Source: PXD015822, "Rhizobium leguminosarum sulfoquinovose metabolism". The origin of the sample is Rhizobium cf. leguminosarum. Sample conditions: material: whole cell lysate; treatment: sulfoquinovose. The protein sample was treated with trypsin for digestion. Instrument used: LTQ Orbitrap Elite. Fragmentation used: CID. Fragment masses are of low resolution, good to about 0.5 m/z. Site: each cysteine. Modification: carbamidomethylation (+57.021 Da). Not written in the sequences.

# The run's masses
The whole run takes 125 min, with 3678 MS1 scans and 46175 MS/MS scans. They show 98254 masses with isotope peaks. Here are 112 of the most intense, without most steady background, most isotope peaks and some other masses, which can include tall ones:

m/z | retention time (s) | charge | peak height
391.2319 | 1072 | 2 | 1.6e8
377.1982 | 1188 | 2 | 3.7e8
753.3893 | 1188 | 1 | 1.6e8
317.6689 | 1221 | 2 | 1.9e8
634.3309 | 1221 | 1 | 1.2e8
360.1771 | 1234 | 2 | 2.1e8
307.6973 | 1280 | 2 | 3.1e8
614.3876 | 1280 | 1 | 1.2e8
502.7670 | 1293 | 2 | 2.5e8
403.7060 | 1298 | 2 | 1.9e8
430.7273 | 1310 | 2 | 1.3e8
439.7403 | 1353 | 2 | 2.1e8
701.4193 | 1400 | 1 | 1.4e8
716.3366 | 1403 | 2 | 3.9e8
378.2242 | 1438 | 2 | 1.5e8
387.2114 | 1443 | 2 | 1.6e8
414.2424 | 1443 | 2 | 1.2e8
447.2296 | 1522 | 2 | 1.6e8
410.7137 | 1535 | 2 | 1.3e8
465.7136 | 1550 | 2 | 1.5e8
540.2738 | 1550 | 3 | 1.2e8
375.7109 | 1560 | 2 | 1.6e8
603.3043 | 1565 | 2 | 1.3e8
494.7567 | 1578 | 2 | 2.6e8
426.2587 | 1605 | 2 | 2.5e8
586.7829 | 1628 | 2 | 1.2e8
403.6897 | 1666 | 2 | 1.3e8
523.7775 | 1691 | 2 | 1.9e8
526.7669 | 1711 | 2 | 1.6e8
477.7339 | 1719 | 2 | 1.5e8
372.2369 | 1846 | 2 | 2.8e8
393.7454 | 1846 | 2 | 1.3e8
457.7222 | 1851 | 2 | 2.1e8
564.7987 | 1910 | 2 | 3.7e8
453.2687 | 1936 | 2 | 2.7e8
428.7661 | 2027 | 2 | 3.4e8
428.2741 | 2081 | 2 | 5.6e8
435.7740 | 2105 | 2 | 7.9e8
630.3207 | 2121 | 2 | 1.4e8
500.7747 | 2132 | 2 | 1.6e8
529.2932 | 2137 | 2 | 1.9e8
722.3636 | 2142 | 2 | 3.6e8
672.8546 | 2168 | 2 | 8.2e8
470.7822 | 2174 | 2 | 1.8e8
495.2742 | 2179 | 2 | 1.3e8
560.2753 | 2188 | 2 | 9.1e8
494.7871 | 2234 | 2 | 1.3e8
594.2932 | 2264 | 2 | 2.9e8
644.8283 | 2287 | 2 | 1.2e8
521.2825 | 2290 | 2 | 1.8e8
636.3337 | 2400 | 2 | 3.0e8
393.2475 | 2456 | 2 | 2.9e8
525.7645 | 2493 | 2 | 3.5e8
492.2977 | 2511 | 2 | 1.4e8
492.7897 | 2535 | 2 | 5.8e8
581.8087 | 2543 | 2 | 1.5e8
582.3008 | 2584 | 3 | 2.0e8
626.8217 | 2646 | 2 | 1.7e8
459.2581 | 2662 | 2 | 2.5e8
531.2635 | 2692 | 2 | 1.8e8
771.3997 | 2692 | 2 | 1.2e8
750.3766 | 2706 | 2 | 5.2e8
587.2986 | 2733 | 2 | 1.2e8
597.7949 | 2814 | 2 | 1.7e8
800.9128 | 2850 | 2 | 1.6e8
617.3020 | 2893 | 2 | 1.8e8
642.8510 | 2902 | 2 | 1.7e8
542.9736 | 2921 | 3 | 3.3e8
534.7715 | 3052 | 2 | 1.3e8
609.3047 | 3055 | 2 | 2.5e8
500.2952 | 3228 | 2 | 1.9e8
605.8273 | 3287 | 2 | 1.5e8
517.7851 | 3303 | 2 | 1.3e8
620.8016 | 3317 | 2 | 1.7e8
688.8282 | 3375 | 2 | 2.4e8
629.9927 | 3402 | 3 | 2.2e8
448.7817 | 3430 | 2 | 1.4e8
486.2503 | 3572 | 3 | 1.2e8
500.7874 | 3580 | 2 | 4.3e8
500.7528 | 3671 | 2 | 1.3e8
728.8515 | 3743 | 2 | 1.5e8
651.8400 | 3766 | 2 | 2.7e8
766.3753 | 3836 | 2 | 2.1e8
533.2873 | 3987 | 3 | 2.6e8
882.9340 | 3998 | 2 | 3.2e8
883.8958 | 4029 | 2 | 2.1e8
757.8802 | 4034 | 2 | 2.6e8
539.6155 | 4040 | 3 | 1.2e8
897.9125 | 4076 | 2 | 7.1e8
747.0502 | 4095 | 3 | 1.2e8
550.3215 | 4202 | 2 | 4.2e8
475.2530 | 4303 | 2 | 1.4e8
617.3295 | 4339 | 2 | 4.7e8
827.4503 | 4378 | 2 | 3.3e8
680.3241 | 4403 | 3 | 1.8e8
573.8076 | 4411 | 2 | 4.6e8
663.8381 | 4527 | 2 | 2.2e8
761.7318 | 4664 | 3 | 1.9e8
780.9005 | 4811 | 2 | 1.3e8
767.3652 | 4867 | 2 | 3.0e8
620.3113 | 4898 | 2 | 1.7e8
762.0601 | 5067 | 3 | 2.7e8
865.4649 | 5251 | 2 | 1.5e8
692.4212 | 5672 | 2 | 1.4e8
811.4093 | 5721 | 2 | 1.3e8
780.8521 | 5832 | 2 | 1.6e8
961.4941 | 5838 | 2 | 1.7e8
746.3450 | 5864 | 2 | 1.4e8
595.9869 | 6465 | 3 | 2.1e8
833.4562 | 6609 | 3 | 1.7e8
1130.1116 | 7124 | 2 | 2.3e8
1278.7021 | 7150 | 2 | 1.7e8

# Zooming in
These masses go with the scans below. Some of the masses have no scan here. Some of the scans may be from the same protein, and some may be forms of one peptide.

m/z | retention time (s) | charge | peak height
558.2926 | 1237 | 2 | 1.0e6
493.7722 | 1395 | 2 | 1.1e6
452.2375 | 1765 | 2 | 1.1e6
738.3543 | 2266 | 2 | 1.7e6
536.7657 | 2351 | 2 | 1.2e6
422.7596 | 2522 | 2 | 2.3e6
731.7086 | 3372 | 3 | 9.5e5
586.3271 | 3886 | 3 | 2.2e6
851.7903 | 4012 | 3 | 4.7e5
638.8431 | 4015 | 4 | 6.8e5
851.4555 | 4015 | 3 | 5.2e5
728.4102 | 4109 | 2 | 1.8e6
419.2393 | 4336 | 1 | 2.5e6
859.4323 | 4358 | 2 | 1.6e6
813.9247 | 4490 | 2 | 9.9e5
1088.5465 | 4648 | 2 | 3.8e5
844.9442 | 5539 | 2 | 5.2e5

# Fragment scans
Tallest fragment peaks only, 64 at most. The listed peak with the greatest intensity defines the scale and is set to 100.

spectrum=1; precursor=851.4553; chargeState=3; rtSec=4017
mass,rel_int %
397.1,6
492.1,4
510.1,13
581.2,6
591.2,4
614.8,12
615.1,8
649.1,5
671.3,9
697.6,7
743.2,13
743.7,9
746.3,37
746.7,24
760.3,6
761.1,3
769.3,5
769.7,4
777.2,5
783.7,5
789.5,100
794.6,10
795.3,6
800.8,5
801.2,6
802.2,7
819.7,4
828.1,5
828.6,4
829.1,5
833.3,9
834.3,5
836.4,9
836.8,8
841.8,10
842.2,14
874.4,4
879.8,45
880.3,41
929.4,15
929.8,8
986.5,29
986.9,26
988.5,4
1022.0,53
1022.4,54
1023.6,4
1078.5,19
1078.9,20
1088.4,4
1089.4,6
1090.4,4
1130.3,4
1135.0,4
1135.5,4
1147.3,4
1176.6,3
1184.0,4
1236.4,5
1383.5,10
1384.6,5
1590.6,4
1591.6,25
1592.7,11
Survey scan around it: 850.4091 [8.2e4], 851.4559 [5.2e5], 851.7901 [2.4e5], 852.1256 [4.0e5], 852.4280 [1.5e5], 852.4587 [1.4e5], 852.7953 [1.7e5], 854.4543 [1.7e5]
ID: ADPLLANVSADGSLPRPELQVHPR
Est. probability: 99%
Fragment matches:
- b_4, 397.1
- b_5, 510.1
- y_11++, 671.3
- y_13++, 743.2
- b_16++, 789.5
- b_8, 794.6
- y_14++, 801.2
- y_15++, 836.4
- y_16++, 879.8
- y_17++, 929.4
- y_18++, 986.5
- y_19++, 1022.4
- y_20++, 1078.9
- y_21++, 1135.0

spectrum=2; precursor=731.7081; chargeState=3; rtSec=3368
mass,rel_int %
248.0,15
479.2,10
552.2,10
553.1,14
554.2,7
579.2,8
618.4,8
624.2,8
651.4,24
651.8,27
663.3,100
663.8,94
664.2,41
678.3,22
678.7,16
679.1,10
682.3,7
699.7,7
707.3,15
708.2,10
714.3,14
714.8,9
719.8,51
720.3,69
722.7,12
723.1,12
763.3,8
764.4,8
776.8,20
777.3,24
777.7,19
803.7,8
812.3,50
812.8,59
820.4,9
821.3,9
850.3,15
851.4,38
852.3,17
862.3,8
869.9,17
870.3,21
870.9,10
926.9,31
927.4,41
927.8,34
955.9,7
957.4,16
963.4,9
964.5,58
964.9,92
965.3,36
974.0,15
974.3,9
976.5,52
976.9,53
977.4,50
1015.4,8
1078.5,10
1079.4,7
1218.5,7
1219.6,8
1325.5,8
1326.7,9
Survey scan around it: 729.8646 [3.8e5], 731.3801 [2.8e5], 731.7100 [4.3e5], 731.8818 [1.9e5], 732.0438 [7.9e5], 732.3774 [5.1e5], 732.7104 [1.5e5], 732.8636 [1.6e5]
ID: QIVNDANIPATVHLAESGDTK
Est. probability: 99%
Fragment matches:
- y_2, 248.0
- y_9++, 479.2
- b_5-H2O, 552.2
- y_11++, 579.2
- b_6-NH3, 624.2
- y_19+++, 651.4
- y_13++, 663.3
- b_13-H2O++, 678.3
- y_7, 707.3
- y_14++, 720.3
- y_15++, 777.3
- y_16++, 812.8
- y_8, 820.4
- b_8-H2O, 850.3
- y_17++, 870.3
- y_18++, 927.4
- y_9, 957.4
- b_19-H2O++, 964.5
- y_19++, 976.9
- b_12-H2O, 1218.5
- b_12-NH3, 1219.6
- y_13, 1325.5

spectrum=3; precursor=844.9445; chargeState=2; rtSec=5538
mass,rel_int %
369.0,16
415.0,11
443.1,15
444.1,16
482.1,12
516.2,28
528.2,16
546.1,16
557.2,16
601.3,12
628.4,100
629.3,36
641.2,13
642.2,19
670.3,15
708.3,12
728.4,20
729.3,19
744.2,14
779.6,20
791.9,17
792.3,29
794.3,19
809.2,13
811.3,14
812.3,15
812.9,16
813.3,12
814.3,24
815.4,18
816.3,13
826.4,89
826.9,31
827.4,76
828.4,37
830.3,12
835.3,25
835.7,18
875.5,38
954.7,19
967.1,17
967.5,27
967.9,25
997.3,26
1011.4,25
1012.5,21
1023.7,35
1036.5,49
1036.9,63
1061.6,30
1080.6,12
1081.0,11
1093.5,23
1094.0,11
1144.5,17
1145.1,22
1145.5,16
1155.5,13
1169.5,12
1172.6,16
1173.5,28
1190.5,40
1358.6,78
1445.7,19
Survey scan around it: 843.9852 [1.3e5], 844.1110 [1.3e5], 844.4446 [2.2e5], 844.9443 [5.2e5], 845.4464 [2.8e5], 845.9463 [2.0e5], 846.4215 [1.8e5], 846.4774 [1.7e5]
ID: DINGVESVFVLGGASPK
Est. probability: 99%
Fragment matches:
- b_5-NH3, 482.1
- y_6, 516.2
- b_6, 628.4
- y_8, 728.4
- b_8, 814.3
- precursor-H2O++, 835.7
- y_9, 875.5
- y_11, 1061.6
- b_11-H2O, 1155.5
- y_12-H2O, 1172.6
- b_11, 1173.5
- y_12, 1190.5
- b_14, 1358.6
- b_15, 1445.7

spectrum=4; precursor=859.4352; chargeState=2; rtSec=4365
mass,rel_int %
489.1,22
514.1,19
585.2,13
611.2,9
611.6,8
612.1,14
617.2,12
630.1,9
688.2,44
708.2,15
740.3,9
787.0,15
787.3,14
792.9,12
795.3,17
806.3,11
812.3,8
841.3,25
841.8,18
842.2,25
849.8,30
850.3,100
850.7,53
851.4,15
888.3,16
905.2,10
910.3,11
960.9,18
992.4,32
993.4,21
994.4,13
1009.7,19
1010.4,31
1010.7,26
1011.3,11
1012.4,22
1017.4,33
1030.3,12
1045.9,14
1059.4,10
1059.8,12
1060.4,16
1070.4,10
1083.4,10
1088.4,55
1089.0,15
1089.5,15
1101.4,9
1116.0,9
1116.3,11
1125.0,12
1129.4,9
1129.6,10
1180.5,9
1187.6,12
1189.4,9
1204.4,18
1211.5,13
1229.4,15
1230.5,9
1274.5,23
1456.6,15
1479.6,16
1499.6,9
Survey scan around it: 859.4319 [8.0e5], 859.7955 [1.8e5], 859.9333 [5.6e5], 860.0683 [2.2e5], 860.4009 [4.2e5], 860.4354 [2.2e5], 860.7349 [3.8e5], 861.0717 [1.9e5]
ID: GASEVSVAETVAQNLDK
Est. probability: 99%
Fragment matches:
- y_4, 489.1
- b_7-H2O, 612.1
- y_5, 617.2
- b_7, 630.1
- y_6, 688.2
- y_7, 787.3
- y_15++, 795.3
- b_9-H2O, 812.3
- precursor-H2O++, 850.3
- y_8, 888.3
- b_11-H2O, 1012.4
- y_9, 1017.4
- b_11, 1030.3
- y_10-H2O, 1070.4
- b_12-H2O, 1083.4
- y_10, 1088.4
- b_12, 1101.4
- y_11, 1187.6
- b_13-H2O, 1211.5
- b_13, 1229.4
- b_13 M+1, 1230.5
- y_12, 1274.5
- b_15, 1456.6

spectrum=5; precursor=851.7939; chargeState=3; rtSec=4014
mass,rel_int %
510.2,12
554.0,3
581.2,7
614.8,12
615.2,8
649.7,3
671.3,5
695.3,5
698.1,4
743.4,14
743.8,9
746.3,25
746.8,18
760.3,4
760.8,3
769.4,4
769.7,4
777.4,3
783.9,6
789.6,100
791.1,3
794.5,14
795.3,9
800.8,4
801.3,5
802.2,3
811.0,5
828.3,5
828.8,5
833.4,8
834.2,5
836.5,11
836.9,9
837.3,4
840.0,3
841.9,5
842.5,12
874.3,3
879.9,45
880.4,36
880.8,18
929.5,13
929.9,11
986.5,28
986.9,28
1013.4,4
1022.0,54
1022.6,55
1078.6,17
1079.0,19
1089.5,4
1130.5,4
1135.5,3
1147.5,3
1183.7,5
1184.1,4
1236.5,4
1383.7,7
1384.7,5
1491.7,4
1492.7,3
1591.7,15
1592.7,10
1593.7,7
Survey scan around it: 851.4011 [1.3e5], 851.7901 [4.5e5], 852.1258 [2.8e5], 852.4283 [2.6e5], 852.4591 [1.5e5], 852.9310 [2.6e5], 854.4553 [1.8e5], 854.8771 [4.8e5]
ID: ADPLLANVSADGSLPRPELQVHPR at M+1
Est. probability: 99%
Fragment matches:
- b_5, 510.2
- y_10++, 615.2
- b_7, 695.3
- y_13++, 743.4
- b_8-NH3, 777.4
- b_16++ or y_22+++, 789.6
- b_8, 794.5
- y_14++, 800.8
- y_15++, 836.5
- y_16++, 879.9
- y_17++, 929.5
- y_18++, 986.5
- y_19++, 1022.0
- y_20++, 1079.0
- y_22++, 1183.7

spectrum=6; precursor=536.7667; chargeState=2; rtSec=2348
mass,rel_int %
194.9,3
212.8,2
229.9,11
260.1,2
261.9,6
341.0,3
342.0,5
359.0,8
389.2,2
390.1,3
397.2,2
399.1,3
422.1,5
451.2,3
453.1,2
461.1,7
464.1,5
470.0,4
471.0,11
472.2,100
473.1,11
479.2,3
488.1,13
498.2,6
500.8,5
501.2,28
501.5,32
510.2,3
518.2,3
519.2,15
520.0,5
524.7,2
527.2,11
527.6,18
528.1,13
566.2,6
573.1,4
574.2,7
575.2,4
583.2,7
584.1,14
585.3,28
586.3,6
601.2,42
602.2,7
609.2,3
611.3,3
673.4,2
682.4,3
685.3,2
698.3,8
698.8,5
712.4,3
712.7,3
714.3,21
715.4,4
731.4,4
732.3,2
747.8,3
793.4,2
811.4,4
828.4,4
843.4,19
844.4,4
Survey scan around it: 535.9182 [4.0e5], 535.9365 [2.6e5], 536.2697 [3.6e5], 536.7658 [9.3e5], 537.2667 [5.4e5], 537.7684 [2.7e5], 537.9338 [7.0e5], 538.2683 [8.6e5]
ID: DNEELPLSR
Est. probability: 99%
Fragment matches:
- b_2, 229.9
- b_3-H2O, 341.0
- b_3-NH3, 342.0
- b_3, 359.0
- b_4-NH3, 471.0
- y_4, 472.2
- y_4 M+1, 473.1
- b_4, 488.1
- precursor-H2O++, 527.6
- b_5-H2O, 583.2
- b_5-NH3, 584.1
- y_5, 585.3
- y_5 M+1, 586.3
- b_5, 601.2
- b_5 M+1, 602.2
- b_6, 698.3
- y_6, 714.3
- y_6 M+1, 715.4
- b_7-H2O, 793.4
- b_7, 811.4
- y_7, 843.4
- y_7 M+1, 844.4

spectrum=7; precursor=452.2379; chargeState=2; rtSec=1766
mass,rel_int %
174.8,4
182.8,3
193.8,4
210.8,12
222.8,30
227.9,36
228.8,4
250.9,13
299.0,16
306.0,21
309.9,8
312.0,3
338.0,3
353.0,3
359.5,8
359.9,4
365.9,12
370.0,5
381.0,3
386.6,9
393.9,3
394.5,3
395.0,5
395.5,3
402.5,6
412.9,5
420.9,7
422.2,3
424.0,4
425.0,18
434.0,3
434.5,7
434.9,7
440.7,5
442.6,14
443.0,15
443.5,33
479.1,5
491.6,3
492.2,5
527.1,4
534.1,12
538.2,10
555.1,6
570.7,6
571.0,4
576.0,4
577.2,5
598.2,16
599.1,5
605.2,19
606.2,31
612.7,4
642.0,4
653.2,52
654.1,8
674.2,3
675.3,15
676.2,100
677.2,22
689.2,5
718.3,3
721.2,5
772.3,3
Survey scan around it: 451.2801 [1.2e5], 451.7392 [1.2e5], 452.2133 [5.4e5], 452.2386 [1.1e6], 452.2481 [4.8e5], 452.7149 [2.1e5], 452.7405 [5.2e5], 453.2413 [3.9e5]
ID: VQAALDMR
Est. probability: 99%
Fragment matches:
- b_2-NH3, 210.8
- b_2, 227.9
- b_3, 299.0
- y_2, 306.0
- b_4-NH3, 353.0
- b_4, 370.0
- y_3, 420.9
- precursor-H2O++, 443.5
- y_4, 534.1
- b_6, 598.2
- b_6 M+1, 599.1
- y_5, 605.2
- y_6, 676.2
- y_6 M+1, 677.2

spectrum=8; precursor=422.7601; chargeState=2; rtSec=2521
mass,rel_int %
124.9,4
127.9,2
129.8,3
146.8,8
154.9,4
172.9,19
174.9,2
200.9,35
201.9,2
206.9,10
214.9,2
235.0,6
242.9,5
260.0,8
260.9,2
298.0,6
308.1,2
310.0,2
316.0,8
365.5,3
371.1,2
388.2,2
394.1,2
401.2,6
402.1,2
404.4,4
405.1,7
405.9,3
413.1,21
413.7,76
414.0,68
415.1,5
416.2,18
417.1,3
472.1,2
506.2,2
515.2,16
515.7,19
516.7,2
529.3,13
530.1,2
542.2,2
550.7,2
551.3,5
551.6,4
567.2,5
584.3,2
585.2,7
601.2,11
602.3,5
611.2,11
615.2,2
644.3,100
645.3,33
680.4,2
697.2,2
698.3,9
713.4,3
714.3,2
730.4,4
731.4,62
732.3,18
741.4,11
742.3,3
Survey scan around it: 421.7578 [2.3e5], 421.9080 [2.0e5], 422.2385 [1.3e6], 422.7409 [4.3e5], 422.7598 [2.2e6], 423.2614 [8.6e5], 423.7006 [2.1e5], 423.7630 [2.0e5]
ID: LSDLGVIK
Est. probability: 99%
Fragment matches:
- a_2, 172.9
- b_2, 200.9
- y_2, 260.0
- b_3-H2O, 298.0
- b_3, 316.0
- a_4, 401.2
- precursor-H2O++, 413.7
- y_4, 416.2
- y_4 M+1, 417.1
- y_5, 529.3
- y_5 M+1, 530.1
- b_6-H2O, 567.2
- b_6, 585.2
- y_6, 644.3
- y_6 M+1, 645.3
- b_7-H2O, 680.4
- b_7, 698.3
- y_7, 731.4
- y_7 M+1, 732.3

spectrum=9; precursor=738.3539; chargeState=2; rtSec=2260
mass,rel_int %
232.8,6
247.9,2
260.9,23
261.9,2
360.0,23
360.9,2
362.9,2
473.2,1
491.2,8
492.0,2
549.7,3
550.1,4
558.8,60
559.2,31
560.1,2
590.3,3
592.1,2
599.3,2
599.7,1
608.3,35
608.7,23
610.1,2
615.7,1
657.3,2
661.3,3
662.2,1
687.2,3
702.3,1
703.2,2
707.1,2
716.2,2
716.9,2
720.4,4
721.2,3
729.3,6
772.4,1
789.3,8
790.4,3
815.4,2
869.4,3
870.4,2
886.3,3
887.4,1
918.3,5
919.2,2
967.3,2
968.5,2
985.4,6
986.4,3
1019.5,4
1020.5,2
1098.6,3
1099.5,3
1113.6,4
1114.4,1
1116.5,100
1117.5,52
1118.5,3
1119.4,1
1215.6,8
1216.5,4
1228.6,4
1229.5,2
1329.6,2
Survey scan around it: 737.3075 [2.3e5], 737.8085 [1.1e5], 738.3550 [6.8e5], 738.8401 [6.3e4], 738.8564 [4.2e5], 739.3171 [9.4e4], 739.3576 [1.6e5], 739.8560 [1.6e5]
ID: MEVPTEQAVQDTK
Est. probability: 99%
Fragment matches:
- b_2, 260.9
- b_3, 360.0
- b_3 M+1, 360.9
- y_3, 362.9
- y_4, 491.2
- y_4 M+1, 492.0
- y_10++, 558.8
- y_5, 590.3
- y_11++, 608.3
- y_6, 661.3
- y_6 M+1, 662.2
- b_6, 687.2
- precursor-H2O++, 729.3
- y_7, 789.3
- y_7 M+1, 790.4
- b_7, 815.4
- b_8-NH3, 869.4
- b_8, 886.3
- b_8 M+1, 887.4
- y_8, 918.3
- y_8 M+1, 919.2
- b_9, 985.4
- b_9 M+1, 986.4
- y_9, 1019.5
- y_9 M+1, 1020.5
- y_10-H2O, 1098.6
- y_10-NH3, 1099.5
- b_10, 1113.6
- b_10 M+1, 1114.4
- y_10, 1116.5
- y_10 M+1, 1117.5
- y_11, 1215.6
- y_11 M+1, 1216.5
- b_11, 1228.6
- b_11 M+1, 1229.5
- b_12, 1329.6

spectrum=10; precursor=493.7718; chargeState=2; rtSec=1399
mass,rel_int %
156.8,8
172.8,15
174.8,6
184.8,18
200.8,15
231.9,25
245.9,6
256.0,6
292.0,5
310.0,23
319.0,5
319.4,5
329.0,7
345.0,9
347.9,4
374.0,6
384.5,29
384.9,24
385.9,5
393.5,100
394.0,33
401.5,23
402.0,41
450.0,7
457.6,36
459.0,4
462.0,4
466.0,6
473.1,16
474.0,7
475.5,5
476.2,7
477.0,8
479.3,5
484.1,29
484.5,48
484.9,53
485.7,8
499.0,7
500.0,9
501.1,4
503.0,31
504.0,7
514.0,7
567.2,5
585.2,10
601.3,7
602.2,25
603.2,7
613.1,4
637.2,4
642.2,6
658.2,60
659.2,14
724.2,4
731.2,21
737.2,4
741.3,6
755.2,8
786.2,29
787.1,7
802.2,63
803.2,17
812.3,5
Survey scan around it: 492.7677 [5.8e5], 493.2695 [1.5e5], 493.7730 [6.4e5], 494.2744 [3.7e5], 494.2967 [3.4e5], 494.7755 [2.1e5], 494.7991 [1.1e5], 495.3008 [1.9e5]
ID: SLQGQAGIGR
Est. probability: 99%
Fragment matches:
- y_1-H2O, 156.8
- a_2, 172.8
- y_1, 174.8
- b_2, 200.8
- y_2, 231.9
- b_3, 329.0
- y_3, 345.0
- y_8++, 393.5
- y_4, 402.0
- y_9++, 450.0
- y_5, 473.1
- precursor-H2O++, 484.9
- b_5, 514.0
- b_6-H2O, 567.2
- b_6, 585.2
- y_6, 601.3
- b_7, 642.2
- y_7, 658.2
- y_7 M+1, 659.2
- b_8-H2O, 737.2
- b_8, 755.2
- y_8, 786.2
- y_8 M+1, 787.1
- b_9, 812.3

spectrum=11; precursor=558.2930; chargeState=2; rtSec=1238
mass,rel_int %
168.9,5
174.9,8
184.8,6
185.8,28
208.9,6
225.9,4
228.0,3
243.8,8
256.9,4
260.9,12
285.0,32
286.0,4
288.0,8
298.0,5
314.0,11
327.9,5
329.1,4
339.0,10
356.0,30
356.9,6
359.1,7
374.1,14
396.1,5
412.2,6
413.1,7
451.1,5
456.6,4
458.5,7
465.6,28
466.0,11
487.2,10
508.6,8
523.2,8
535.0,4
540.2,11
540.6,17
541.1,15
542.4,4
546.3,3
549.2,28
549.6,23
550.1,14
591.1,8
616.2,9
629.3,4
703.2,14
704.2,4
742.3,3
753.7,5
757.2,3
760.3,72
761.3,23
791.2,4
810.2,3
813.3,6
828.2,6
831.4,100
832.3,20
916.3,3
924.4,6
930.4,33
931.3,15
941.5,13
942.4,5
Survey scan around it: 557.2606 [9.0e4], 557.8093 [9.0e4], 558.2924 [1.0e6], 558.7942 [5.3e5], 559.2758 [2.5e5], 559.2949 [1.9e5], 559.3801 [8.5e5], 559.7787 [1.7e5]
ID: GQVAGSEQAIR
Est. probability: 99%
Fragment matches:
- b_2-NH3, 168.9
- y_1, 174.9
- b_3, 285.0
- y_2, 288.0
- b_4-NH3, 339.0
- b_4, 356.0
- b_4 M+1, 356.9
- y_3, 359.1
- b_5-NH3, 396.1
- b_5, 413.1
- y_9++, 465.6
- y_4, 487.2
- precursor-H2O++, 549.2
- y_5, 616.2
- b_7, 629.3
- y_6, 703.2
- y_6 M+1, 704.2
- y_7-H2O, 742.3
- b_8, 757.2
- y_7, 760.3
- y_7 M+1, 761.3
- b_9-H2O, 810.2
- y_8-H2O, 813.3
- b_9, 828.2
- y_8, 831.4
- y_8 M+1, 832.3
- b_10-NH3, 924.4
- y_9, 930.4
- y_9 M+1, 931.3
- b_10, 941.5
- b_10 M+1, 942.4

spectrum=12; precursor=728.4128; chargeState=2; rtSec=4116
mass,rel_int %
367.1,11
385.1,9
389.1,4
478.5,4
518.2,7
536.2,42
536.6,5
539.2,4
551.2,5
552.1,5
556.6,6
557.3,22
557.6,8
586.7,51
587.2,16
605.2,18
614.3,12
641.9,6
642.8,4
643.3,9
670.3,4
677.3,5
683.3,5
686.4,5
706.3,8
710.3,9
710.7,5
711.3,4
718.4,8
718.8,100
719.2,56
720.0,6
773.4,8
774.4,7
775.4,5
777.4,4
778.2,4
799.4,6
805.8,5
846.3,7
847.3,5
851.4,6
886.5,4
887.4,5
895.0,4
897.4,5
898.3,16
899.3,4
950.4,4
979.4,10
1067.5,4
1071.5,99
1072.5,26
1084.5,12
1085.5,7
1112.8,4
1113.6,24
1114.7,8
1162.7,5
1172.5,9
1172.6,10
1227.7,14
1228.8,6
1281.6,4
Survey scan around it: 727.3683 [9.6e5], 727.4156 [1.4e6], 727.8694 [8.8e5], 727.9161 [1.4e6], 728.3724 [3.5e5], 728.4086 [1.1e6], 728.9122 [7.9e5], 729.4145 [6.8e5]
ID: LGITPQQISETIR
Est. probability: 99%
Fragment matches:
- b_4-H2O, 367.1
- b_4, 385.1
- y_3, 389.1
- y_4, 518.2
- y_9++, 536.2
- y_10++, 586.7
- y_5, 605.2
- y_11++, 643.3
- a_7, 710.3
- y_6, 718.4
- precursor-H2O++, 719.2
- y_7, 846.3
- y_7 M+1, 847.3
- b_8, 851.4
- b_10, 1067.5
- y_9, 1071.5
- y_9 M+1, 1072.5
- y_10, 1172.6
- b_12, 1281.6

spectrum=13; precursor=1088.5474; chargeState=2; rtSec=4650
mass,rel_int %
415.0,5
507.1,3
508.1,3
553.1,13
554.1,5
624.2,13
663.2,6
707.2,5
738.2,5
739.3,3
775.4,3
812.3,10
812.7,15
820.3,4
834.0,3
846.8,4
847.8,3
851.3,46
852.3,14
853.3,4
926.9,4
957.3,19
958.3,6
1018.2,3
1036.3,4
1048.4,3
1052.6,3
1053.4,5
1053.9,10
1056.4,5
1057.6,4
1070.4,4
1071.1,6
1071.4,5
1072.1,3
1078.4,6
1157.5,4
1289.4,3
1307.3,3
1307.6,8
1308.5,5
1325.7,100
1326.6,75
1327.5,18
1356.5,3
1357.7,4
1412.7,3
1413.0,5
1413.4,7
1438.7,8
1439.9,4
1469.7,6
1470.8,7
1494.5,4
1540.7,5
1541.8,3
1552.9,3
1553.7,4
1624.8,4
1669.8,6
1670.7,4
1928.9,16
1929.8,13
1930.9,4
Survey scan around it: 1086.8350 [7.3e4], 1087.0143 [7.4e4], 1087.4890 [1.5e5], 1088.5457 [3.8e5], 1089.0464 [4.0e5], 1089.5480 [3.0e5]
Compared with scan 2, this peptide measures about 17.02 Da lighter. Recurring here: that scan's y_7, y_8, y_9, y_13, y_13++ and y_16++.
ID: (pyro)-QIVNDANIPATVHLAESGDTK
Est. probability: 99%
Fragment matches:
- y_5, 507.1
- b_5, 553.1
- b_5 M+1, 554.1
- b_6, 624.2
- y_13++, 663.2
- y_7, 707.2
- b_7, 738.2
- b_7 M+1, 739.3
- y_16++, 812.7
- y_8, 820.3
- b_8, 851.3
- b_8 M+1, 852.3
- y_18++, 926.9
- y_9, 957.3
- y_9 M+1, 958.3
- y_10, 1056.4
- y_11, 1157.5
- y_13-H2O, 1307.6
- y_13, 1325.7
- y_13 M+1, 1326.6
- b_13, 1356.5
- y_14, 1438.7
- y_14 M+1, 1439.9
- b_14, 1469.7
- b_15, 1540.7
- b_15 M+1, 1541.8
- b_16, 1669.8
- b_16 M+1, 1670.7
- b_19, 1928.9
- b_19 M+1, 1929.8

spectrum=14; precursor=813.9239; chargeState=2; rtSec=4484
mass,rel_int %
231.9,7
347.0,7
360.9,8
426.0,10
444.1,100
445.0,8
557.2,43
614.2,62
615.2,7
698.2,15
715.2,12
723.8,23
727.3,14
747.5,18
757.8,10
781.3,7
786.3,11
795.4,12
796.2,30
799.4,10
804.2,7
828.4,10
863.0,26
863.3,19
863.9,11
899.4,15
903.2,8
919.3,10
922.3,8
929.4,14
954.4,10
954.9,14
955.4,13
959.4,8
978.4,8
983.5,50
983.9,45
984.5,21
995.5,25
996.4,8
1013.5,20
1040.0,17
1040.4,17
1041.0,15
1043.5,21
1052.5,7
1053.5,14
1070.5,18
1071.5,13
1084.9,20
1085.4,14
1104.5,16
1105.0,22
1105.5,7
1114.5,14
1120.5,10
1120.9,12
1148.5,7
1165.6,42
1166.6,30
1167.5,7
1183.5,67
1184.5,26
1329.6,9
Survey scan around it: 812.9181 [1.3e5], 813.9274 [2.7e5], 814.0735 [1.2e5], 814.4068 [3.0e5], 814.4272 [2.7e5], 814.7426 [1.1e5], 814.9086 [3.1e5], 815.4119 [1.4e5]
ID: NVADLANTTIGLPN(deam)GR
Est. probability: 95%
Fragment matches:
- y_3, 347.0
- y_4, 444.1
- y_4 M+1, 445.0
- y_5, 557.2
- y_6, 614.2
- y_6 M+1, 615.2
- b_7, 698.2
- y_7, 727.3
- b_8-H2O, 781.3
- b_8, 799.4
- y_8, 828.4
- y_9, 929.4
- b_10-H2O, 995.5
- b_10, 1013.5
- y_10, 1043.5
- b_11-H2O, 1052.5
- b_11-NH3, 1053.5
- b_11, 1070.5
- b_11 M+1, 1071.5
- y_11, 1114.5
- b_12-H2O, 1165.6
- b_12-H2O M+1, 1166.6
- b_12, 1183.5
- b_12 M+1, 1184.5

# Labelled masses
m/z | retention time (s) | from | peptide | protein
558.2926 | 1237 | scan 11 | GQVAGSEQAIR | Efflux RND transporter permease subunit (A0A444HJE4)
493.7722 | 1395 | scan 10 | SLQGQAGIGR | Efflux RND transporter permease subunit (A0A444HJE4)
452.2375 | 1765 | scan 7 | VQAALDMR | Efflux RND transporter permease subunit (A0A444HJE4)
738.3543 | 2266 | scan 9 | MEVPTEQAVQDTK | Efflux RND transporter permease subunit (A0A444HJE4)
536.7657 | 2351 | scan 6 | DNEELPLSR | Efflux RND transporter permease subunit (A0A444HJE4)
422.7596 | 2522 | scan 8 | LSDLGVIK | Efflux RND transporter permease subunit (A0A444HJE4)
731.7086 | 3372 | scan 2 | QIVNDANIPATVHLAESGDTK | Efflux RND transporter permease subunit (A0A444HJE4)
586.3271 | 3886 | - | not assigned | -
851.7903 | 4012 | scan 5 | ADPLLANVSADGSLPRPELQVHPR at M+1 | Efflux RND transporter permease subunit (A0A444HJE4)
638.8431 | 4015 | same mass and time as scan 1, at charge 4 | ADPLLANVSADGSLPRPELQVHPR | Efflux RND transporter permease subunit (A0A444HJE4)
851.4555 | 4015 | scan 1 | ADPLLANVSADGSLPRPELQVHPR | Efflux RND transporter permease subunit (A0A444HJE4)
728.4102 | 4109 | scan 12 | LGITPQQISETIR | Efflux RND transporter permease subunit (A0A444HJE4)
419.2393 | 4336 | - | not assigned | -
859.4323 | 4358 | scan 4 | GASEVSVAETVAQNLDK | Efflux RND transporter permease subunit (A0A444HJE4)
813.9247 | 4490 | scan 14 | NVADLANTTIGLPN(deam)GR | Efflux RND transporter permease subunit (A0A444HJE4)
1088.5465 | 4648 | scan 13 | (pyro)-QIVNDANIPATVHLAESGDTK | Efflux RND transporter permease subunit (A0A444HJE4)
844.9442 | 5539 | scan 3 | DINGVESVFVLGGASPK | Efflux RND transporter permease subunit (A0A444HJE4)

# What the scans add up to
- Scans 1, 2, 3, 4, 5, 6, 7, 8, 9, 10, 11, 12, 13 and 14: 12 peptides of Efflux RND transporter permease subunit (EHI47_35580, A0A444HJE4, Rhizobium leguminosarum). These scans cover residues 97-109, 164-173, 219-229, 236-251, 255-262, 289-305, 584-600, 707-730, 737-749, 774-781, 847-867 and 1050-1058 of its 1108 residues.